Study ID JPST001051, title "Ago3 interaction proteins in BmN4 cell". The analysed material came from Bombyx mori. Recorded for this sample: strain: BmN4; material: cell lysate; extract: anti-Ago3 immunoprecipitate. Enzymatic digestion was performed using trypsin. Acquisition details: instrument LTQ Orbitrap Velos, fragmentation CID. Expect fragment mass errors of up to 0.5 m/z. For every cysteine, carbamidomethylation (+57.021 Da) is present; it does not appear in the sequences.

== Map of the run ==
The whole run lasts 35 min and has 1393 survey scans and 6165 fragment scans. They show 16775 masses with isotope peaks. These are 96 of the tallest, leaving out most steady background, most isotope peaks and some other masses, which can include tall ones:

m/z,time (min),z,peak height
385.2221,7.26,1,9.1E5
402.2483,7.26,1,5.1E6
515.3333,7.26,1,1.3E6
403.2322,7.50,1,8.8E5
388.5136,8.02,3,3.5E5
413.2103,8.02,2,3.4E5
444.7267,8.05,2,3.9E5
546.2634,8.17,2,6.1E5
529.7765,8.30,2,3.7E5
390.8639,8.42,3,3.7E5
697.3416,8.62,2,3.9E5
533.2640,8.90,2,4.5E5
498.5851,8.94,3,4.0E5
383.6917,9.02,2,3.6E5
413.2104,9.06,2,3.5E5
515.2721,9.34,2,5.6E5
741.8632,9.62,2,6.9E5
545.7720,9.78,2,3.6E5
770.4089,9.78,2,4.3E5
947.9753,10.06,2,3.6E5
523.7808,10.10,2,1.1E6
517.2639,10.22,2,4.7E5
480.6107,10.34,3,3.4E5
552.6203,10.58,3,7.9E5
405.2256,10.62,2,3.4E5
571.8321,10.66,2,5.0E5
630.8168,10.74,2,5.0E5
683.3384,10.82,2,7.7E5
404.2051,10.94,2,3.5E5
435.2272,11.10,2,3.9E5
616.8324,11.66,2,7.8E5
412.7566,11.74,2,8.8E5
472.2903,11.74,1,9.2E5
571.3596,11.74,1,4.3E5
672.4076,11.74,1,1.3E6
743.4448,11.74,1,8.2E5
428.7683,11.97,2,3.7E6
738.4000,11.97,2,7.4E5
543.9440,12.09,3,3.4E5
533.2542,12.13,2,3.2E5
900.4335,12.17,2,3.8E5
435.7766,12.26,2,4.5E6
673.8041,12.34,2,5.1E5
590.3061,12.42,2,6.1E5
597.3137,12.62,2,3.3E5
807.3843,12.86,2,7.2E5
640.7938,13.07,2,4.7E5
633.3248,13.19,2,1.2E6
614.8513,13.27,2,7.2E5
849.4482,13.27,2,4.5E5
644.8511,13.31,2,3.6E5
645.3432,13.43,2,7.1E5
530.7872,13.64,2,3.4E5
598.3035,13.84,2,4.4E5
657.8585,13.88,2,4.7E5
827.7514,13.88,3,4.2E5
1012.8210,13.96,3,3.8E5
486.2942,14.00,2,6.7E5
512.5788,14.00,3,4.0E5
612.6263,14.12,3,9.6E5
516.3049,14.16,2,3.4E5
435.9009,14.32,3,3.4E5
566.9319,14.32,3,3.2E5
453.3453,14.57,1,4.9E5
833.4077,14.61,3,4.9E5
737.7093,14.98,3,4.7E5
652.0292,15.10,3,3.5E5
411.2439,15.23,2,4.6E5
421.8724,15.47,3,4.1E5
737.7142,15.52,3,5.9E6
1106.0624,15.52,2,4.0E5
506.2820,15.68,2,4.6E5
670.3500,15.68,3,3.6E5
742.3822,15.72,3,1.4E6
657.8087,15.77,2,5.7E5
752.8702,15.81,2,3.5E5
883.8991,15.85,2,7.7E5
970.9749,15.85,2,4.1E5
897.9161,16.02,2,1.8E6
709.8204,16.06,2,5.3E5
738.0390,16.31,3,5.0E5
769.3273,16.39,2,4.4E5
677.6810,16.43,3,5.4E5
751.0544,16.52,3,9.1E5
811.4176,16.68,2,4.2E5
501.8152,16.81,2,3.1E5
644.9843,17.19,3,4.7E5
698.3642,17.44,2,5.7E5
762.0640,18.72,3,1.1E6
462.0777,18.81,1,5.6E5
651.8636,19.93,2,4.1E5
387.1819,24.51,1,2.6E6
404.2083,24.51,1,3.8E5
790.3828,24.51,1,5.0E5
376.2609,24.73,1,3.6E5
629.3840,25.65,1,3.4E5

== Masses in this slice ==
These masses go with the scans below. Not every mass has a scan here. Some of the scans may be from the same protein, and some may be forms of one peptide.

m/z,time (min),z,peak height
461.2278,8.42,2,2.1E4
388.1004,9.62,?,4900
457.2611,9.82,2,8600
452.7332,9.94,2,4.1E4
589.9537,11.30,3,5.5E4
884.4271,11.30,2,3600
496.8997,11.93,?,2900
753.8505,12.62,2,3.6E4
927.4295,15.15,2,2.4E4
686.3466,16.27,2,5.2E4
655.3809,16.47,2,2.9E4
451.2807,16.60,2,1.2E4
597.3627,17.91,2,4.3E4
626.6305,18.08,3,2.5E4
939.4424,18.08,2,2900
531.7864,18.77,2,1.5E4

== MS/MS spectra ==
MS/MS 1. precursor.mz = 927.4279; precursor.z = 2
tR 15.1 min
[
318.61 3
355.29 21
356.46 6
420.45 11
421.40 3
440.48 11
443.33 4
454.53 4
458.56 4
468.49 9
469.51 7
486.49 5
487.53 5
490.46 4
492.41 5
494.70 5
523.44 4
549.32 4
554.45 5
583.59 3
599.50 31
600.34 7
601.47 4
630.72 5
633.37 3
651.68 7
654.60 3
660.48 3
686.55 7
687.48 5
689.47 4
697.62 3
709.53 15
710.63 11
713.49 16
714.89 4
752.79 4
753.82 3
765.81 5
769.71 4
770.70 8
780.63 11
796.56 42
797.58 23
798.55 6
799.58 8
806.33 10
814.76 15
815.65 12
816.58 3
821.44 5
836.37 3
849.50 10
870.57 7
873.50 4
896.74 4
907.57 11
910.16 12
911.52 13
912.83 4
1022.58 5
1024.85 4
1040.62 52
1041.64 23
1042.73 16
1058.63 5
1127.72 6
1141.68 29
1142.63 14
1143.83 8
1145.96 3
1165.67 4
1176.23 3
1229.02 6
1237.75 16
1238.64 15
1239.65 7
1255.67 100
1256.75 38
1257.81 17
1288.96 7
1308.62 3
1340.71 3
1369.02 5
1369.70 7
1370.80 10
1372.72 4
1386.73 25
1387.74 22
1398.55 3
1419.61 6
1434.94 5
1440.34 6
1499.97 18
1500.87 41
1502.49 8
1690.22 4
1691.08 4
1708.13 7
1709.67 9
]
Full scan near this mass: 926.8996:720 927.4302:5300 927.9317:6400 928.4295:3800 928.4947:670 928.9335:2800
Best candidate: LLQLMNTDESCECIK
Certainty: near certain, 99%
Alternatives: none
Matched peaks: 355.29 b_3; 356.46 b_3 13C; 420.45 y_3; 421.40 y_3 13C; 440.48 a_4; 468.49 b_4; 599.50 b_5; 600.34 b_5 13C; 709.53 y_5; 713.49 b_6; 796.56 y_6; 814.76 y_13(2+) or b_7; 907.57 y_7-H2O; 1022.58 y_8-H2O; 1040.62 y_8; 1041.64 y_8 13C; 1058.63 b_9; 1127.72 b_10-H2O; 1141.68 y_9; 1142.63 y_9 13C; 1237.75 y_10-H2O; 1255.67 y_10; 1256.75 y_10 13C; 1369.70 y_11-NH3; 1386.73 y_11; 1387.74 y_11 13C; 1434.94 b_12; 1499.97 y_12

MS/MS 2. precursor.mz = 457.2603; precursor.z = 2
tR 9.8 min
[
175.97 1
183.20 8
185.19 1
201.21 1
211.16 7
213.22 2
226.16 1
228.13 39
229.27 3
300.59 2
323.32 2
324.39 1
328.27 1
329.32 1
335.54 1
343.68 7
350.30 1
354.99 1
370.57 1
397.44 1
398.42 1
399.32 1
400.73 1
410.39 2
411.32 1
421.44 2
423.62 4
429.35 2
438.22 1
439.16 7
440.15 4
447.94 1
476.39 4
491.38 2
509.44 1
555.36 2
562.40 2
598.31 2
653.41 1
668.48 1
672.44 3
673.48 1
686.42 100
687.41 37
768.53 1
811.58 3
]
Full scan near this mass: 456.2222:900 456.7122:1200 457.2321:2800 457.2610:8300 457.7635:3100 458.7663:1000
Best candidate: LNPLTNNK
Certainty: very likely, 95%
Alternatives: none
Matched peaks: 211.16 b_2-NH3; 228.13 b_2; 343.68 y_6(2+); 410.39 a_4; 476.39 y_4; 686.42 y_6; 687.41 y_6 13C

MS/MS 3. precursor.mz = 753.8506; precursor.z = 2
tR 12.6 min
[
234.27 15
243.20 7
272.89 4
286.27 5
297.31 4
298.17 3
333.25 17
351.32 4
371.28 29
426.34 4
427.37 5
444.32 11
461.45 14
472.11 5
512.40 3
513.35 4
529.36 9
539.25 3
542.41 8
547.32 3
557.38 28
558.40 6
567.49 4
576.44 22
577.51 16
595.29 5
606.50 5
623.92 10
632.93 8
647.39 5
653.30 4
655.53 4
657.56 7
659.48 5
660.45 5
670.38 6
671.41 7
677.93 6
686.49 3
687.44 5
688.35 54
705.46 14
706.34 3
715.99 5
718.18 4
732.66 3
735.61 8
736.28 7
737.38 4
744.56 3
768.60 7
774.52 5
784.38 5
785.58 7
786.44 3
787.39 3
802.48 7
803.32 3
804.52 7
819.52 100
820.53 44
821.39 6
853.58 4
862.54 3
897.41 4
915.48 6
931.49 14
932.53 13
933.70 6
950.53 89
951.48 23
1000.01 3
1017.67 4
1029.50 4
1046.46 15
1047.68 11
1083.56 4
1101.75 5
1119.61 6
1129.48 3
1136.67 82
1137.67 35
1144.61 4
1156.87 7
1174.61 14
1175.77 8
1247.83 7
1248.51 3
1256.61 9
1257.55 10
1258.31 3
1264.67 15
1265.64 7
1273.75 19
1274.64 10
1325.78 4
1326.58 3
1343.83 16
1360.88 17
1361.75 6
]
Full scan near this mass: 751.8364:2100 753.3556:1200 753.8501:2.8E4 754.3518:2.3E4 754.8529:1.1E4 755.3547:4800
Best candidate: LEQWMNEDQVSK
Certainty: near certain, 99%
Alternatives: none
Matched peaks: 234.27 y_2; 243.20 b_2; 333.25 y_3; 371.28 b_3; 444.32 y_4-NH3; 461.45 y_4; 529.36 a_4; 557.38 b_4; 576.44 y_5; 623.92 y_10-H2O(2+); 632.93 y_10(2+); 670.38 b_5-H2O; 671.41 b_5-NH3; 687.44 y_6-H2O; 688.35 b_5; 705.46 y_6; 706.34 y_6 13C; 774.52 a_6; 784.38 b_6-H2O; 819.52 y_7; 820.53 y_7 13C; 931.49 b_7; 950.53 y_8; 951.48 y_8 13C; 1029.50 b_8-NH3; 1046.46 b_8; 1119.61 y_9-NH3; 1136.67 y_9; 1137.67 y_9 13C; 1174.61 b_9; 1175.77 b_9 13C; 1256.61 b_10-NH3; 1264.67 y_10; 1265.64 y_10 13C; 1273.75 b_10; 1274.64 b_10 13C

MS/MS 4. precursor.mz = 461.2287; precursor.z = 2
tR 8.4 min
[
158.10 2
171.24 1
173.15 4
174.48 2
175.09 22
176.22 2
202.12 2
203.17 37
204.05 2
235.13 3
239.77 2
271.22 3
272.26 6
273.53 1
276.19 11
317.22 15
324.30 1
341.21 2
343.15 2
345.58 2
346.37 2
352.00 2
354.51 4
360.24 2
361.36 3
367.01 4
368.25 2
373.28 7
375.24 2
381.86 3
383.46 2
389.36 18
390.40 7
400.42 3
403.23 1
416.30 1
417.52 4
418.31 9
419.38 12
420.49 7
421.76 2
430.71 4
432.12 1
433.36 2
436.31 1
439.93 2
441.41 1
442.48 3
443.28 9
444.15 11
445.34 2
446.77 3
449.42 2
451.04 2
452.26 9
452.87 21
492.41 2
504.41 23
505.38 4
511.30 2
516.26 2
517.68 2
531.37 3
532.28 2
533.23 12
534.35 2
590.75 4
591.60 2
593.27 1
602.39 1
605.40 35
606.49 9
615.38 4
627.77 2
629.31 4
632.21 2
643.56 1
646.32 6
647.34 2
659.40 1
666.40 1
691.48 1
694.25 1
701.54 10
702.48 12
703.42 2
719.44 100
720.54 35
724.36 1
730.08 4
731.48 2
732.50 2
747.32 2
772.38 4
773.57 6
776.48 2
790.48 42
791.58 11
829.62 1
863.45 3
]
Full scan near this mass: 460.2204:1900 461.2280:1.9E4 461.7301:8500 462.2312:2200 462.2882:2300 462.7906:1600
Best candidate: MANTDLTR
Certainty: near certain, 99%
Alternatives: none
Matched peaks: 175.09 y_1 or a_2; 203.17 b_2; 276.19 y_2; 317.22 b_3; 360.24 y_6(2+); 389.36 y_3; 418.31 b_4; 452.26 p-H2O(2+); 504.41 y_4; 505.38 y_4 13C; 533.23 b_5; 534.35 b_5 13C; 605.40 y_5; 606.49 y_5 13C; 629.31 b_6-NH3; 646.32 b_6; 647.34 b_6 13C; 702.48 y_6-NH3; 703.42 y_6-NH3 13C; 719.44 y_6; 720.54 y_6 13C; 772.38 y_7-H2O; 790.48 y_7; 791.58 y_7 13C

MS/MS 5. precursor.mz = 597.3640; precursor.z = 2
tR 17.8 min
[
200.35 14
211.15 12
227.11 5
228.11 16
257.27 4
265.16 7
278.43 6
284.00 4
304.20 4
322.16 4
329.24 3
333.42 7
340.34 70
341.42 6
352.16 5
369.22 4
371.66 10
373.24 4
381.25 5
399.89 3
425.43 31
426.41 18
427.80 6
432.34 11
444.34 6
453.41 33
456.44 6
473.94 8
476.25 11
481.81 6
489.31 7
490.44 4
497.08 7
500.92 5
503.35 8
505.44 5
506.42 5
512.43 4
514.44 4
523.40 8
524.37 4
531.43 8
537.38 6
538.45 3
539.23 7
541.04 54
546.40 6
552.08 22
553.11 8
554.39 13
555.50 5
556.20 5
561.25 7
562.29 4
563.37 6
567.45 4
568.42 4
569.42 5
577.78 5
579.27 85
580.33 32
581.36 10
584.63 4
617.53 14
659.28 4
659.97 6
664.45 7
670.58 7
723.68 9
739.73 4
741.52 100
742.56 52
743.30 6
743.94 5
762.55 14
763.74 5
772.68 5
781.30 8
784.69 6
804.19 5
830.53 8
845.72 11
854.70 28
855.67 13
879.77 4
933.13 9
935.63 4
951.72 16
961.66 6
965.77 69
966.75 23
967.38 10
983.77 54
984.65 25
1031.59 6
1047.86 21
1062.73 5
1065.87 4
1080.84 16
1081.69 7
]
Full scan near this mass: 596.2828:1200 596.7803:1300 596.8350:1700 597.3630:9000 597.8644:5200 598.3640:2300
Best candidate: IPELPLVVADK
Certainty: near certain, 99%
Alternatives: none
Matched peaks: 211.15 b_2; 333.42 y_3; 340.34 b_3; 371.66 y_7(2+); 425.43 a_4; 432.34 y_4; 453.41 b_4; 514.44 y_5-NH3; 531.43 y_5; 541.04 y_10(2+); 723.68 y_7-H2O; 741.52 y_7; 742.56 y_7 13C; 762.55 b_7; 763.74 b_7 13C; 854.70 y_8; 855.67 y_8 13C; 983.77 y_9; 984.65 y_9 13C; 1047.86 b_10; 1062.73 y_10-H2O; 1080.84 y_10; 1081.69 y_10 13C

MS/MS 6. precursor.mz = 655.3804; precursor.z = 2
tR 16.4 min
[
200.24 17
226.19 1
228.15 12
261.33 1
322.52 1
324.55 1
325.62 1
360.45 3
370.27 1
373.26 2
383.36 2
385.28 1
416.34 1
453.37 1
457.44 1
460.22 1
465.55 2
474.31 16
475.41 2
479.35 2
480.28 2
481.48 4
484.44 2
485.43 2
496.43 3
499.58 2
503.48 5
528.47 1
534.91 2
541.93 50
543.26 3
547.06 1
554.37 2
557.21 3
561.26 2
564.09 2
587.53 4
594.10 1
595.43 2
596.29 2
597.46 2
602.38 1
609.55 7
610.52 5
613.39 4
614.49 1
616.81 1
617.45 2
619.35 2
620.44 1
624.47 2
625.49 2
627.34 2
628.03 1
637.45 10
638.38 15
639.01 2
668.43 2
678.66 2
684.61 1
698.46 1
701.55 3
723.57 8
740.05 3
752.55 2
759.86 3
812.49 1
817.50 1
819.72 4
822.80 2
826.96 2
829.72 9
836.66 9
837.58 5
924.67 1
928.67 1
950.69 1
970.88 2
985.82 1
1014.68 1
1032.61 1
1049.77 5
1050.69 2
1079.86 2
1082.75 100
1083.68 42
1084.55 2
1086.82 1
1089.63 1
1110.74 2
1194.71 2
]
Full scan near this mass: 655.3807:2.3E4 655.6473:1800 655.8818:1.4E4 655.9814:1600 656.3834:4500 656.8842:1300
Best candidate: NIPGVELLNVNK
Certainty: near certain, 99%
Alternatives: none
Matched peaks: 200.24 a_2; 228.15 b_2; 360.45 y_3; 474.31 y_4; 475.41 y_4 13C; 481.48 b_5; 484.44 y_9-H2O(2+); 541.93 y_10(2+); 587.53 y_5; 610.52 b_6; 723.57 b_7; 819.72 b_8-NH3; 829.72 y_7; 836.66 b_8; 837.58 b_8 13C; 1049.77 b_10; 1050.69 b_10 13C; 1082.75 y_10; 1083.68 y_10 13C

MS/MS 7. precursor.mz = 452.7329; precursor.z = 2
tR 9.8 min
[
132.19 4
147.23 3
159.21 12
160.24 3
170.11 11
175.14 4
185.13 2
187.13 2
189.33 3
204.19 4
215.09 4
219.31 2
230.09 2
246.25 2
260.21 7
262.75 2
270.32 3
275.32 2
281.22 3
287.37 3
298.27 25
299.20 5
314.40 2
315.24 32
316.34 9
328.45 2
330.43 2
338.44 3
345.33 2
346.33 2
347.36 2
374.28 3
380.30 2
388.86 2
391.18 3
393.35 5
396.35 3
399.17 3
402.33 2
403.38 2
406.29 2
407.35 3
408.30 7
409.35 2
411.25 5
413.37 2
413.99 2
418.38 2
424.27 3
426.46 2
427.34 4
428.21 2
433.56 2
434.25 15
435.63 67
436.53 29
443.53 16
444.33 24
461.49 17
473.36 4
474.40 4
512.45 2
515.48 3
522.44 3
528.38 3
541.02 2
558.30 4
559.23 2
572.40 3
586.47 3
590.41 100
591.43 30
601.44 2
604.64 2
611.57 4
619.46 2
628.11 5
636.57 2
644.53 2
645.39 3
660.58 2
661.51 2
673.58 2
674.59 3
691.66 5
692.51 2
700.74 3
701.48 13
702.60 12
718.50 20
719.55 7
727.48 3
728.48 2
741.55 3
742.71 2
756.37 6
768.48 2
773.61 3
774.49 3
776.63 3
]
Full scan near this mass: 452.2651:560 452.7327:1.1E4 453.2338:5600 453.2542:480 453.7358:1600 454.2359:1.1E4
Best candidate: WQESNLK
Certainty: near certain, 99%
Alternatives: none
Matched peaks: 147.23 y_1; 260.21 y_2; 298.27 b_2-NH3; 315.24 b_2; 374.28 y_3; 427.34 b_3-NH3; 444.33 b_3; 461.49 y_4; 572.40 y_5-H2O; 590.41 y_5; 591.43 y_5 13C; 645.39 b_5; 701.48 y_6-NH3; 718.50 y_6; 719.55 y_6 13C

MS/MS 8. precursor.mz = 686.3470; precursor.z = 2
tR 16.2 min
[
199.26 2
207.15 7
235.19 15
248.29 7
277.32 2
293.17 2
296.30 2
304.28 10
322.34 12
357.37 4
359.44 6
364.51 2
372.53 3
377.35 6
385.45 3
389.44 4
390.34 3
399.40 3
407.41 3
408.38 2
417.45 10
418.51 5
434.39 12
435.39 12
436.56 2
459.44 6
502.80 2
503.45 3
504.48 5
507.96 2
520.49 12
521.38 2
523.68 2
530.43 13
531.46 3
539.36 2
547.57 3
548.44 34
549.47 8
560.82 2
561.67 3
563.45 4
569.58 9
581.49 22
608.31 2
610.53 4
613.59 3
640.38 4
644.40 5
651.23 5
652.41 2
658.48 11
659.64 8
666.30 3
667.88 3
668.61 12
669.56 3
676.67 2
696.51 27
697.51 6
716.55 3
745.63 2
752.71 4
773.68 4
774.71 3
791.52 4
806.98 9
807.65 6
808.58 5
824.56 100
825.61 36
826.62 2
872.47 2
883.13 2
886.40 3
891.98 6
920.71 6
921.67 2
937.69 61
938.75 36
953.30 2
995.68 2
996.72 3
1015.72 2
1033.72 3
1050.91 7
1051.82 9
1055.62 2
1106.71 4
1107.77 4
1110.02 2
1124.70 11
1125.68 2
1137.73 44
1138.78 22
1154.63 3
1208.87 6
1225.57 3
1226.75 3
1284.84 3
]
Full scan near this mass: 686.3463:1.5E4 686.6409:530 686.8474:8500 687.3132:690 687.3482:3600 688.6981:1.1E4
Best candidate: YASLIQDFGETK
Certainty: near certain, 99%
Alternatives: none
Matched peaks: 235.19 b_2; 248.29 y_2; 304.28 b_3-H2O; 322.34 b_3; 359.44 y_3-H2O; 377.35 y_3; 407.41 a_4; 417.45 b_4-H2O or y_4-NH3; 434.39 y_4; 435.39 b_4; 436.56 b_4 13C; 520.49 a_5; 530.43 b_5-H2O; 548.44 b_5; 549.47 b_5 13C; 563.45 y_5-H2O; 569.58 y_10(2+); 581.49 y_5; 658.48 b_6-H2O; 696.51 y_6; 697.51 y_6 13C; 791.52 b_7; 824.56 y_7; 825.61 y_7 13C; 937.69 y_8; 938.75 y_8 13C; 995.68 b_9; 1033.72 y_9-NH3; 1106.71 b_10-H2O; 1124.70 b_10; 1125.68 b_10 13C; 1137.73 y_10; 1138.78 y_10 13C; 1208.87 y_11

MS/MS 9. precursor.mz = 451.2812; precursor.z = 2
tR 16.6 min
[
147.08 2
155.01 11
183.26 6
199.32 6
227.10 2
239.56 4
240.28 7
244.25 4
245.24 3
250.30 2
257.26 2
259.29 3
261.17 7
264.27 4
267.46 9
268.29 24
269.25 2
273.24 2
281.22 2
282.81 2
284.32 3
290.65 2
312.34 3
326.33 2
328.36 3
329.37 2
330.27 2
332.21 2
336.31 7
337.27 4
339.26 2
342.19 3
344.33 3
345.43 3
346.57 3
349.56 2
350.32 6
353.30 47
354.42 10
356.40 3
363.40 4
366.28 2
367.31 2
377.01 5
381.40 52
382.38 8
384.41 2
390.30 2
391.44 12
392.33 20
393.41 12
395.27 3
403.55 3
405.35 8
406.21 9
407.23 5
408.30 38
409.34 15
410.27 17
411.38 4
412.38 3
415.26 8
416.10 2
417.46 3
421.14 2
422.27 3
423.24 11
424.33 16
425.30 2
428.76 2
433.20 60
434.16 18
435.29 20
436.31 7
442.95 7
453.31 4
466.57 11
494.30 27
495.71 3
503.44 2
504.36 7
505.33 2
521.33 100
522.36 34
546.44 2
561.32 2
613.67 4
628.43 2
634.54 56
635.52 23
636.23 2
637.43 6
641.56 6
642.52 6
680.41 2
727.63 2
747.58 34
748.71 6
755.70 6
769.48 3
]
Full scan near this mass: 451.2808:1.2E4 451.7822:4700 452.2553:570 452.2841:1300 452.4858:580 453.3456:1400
Best candidate: GPLIIFNK
Certainty: near certain, 99%
Alternatives: none
Matched peaks: 147.08 y_1; 155.01 b_2; 240.28 a_3; 268.29 b_3; 363.40 b_4-H2O; 381.40 b_4; 382.38 b_4 13C; 408.30 y_3; 409.34 y_3 13C; 423.24 y_7(2+); 494.30 b_5; 521.33 y_4; 522.36 y_4 13C; 634.54 y_5; 635.52 y_5 13C; 641.56 b_6; 747.58 y_6; 748.71 y_6 13C

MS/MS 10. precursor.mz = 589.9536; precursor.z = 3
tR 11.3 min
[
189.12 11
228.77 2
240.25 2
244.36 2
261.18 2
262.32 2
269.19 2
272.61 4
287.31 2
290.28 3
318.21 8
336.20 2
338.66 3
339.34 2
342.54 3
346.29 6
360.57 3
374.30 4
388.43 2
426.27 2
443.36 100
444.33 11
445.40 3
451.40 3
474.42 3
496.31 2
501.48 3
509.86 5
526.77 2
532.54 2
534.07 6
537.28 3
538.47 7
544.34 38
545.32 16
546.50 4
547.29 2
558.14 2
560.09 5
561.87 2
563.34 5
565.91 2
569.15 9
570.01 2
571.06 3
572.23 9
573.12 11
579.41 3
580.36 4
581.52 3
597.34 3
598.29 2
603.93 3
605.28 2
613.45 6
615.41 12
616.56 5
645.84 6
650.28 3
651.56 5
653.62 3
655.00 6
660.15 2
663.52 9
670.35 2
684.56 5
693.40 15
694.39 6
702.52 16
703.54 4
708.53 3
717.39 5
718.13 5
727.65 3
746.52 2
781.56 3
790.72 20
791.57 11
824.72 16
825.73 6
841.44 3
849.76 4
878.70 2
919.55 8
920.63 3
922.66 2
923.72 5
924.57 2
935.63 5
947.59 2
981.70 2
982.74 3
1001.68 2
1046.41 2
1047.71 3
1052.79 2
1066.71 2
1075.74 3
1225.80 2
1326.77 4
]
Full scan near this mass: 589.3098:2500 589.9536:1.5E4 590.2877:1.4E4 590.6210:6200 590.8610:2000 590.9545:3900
Best candidate: STFNSRPEFSATPGNR
Certainty: near certain, 99%
Alternatives: none
Matched peaks: 189.12 b_2; 318.21 b_3-H2O; 336.20 b_3; 346.29 y_3; 443.36 y_4; 444.33 y_4 13C; 537.28 b_5; 538.47 y_10(2+); 544.34 y_5; 545.32 y_5 13C; 569.15 b_10-NH3(2+); 615.41 y_6; 663.52 b_12(2+); 693.40 b_6; 694.39 b_6 13C; 702.52 y_7; 703.54 y_7 13C; 790.72 y_14(2+); 919.55 b_8; 920.63 b_8 13C; 1066.71 b_9; 1075.74 y_10

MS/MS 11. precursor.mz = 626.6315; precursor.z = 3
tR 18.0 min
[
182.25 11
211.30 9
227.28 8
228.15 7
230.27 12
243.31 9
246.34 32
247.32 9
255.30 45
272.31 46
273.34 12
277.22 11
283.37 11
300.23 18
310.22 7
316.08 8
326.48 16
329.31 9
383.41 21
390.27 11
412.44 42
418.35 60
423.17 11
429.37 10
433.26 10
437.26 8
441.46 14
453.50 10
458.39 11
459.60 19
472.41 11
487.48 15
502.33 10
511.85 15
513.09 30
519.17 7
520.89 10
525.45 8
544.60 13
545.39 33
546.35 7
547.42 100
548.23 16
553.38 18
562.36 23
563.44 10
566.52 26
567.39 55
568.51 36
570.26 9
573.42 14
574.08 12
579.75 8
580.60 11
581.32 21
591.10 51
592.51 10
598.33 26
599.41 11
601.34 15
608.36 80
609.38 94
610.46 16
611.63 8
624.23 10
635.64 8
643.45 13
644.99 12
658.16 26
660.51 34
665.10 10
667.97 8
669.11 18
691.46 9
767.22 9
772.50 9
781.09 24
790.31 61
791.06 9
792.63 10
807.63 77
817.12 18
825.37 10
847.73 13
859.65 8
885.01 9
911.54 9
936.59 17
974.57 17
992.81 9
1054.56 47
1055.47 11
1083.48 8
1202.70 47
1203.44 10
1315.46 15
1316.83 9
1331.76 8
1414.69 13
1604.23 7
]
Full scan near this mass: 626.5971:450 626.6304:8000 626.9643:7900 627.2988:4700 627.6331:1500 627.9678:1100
Best candidate: WIEDNHFEFLEGDVK
Certainty: near certain, 99%
Alternatives: none
Matched peaks: 246.34 y_2; 272.31 a_2; 300.23 b_2; 418.35 y_4; 429.37 b_3; 547.42 y_5; 548.23 y_5 13C; 643.45 y_6-NH3; 660.51 y_6; 667.97 y_11(2+); 781.09 y_13-H2O(2+); 790.31 y_13(2+); 807.63 y_7; 817.12 b_13(2+); 936.59 y_8; 1083.48 y_9; 1331.76 b_10

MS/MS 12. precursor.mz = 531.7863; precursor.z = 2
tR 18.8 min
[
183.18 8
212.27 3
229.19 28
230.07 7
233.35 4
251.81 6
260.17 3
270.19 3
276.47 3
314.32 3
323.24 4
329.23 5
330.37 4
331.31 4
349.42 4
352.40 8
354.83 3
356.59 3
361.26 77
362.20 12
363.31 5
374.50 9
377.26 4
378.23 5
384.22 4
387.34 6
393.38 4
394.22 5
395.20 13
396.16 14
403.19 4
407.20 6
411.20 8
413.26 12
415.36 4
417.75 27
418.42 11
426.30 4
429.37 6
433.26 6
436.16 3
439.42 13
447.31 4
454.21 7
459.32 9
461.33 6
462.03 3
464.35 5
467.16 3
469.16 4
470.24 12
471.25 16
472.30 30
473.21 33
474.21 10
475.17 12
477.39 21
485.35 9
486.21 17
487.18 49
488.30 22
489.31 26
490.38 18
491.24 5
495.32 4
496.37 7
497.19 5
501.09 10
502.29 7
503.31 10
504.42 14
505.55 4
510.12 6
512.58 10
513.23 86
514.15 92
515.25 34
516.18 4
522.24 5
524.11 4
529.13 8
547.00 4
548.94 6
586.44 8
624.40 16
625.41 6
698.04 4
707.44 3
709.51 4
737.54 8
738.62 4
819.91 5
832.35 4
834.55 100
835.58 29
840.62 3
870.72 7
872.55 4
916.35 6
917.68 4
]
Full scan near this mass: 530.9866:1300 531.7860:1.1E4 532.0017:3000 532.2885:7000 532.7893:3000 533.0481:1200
Best candidate: LDPLFGSWK
Certainty: near certain, 98%
Alternatives: none
Matched peaks: 229.19 b_2; 417.75 y_7(2+); 439.42 b_4; 459.32 y_4-H2O; 477.39 y_4; 586.44 b_5; 624.40 y_5; 737.54 y_6; 738.62 y_6 13C; 834.55 y_7; 835.58 y_7 13C

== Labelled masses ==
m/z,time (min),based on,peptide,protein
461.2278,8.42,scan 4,MANTDLTR,Large ribosomal subunit protein uL4 C-terminal domain-containing protein (A0A8R2C6L3)
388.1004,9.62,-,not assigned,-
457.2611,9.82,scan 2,LNPLTNNK,Large ribosomal subunit protein uL4 C-terminal domain-containing protein (A0A8R2C6L3)
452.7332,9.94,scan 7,WQESNLK,Eukaryotic translation initiation factor 4 gamma 3-like (A0A8R2M8Z1)
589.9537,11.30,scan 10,STFNSRPEFSATPGNR,Eukaryotic translation initiation factor 4 gamma 3-like (A0A8R2M8Z1)
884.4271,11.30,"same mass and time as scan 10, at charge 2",STFNSRPEFSATPGNR,Eukaryotic translation initiation factor 4 gamma 3-like (A0A8R2M8Z1)
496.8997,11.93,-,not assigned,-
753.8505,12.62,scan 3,LEQWMNEDQVSK,Eukaryotic translation initiation factor 4 gamma 3-like (A0A8R2M8Z1)
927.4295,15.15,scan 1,LLQLMNTDESCECIK,Eukaryotic translation initiation factor 4 gamma 3-like (A0A8R2M8Z1)
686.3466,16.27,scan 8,YASLIQDFGETK,Eukaryotic translation initiation factor 4 gamma 3-like (A0A8R2M8Z1)
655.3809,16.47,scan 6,NIPGVELLNVNK,Large ribosomal subunit protein uL4 C-terminal domain-containing protein (A0A8R2C6L3)
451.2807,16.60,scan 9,GPLIIFNK,Large ribosomal subunit protein uL4 C-terminal domain-containing protein (A0A8R2C6L3)
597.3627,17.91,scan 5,IPELPLVVADK,Large ribosomal subunit protein uL4 C-terminal domain-containing protein (A0A8R2C6L3)
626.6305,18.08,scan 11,WIEDNHFEFLEGDVK,Eukaryotic translation initiation factor 4 gamma 3-like (A0A8R2M8Z1)
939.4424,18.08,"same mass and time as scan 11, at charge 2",WIEDNHFEFLEGDVK,Eukaryotic translation initiation factor 4 gamma 3-like (A0A8R2M8Z1)
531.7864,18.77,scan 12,LDPLFGSWK,Large ribosomal subunit protein uL4 C-terminal domain-containing protein (A0A8R2C6L3)

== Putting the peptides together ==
- Scans 1, 3, 7, 8, 10 and 11: 6 peptides of Eukaryotic translation initiation factor 4 gamma 3-like (A0A8R2M8Z1). These scans cover residues 1447-1462, 1661-1694, 1713-1727 and 1775-1786 of its 1869 residues.
- Scans 2, 4, 5, 6, 9 and 12: 6 peptides of Large ribosomal subunit protein uL4 C-terminal domain-containing protein (692659, A0A8R2C6L3). These scans cover residues 150-160, 209-216, 226-237, 263-271, 287-294 and 319-326 of its 434 residues.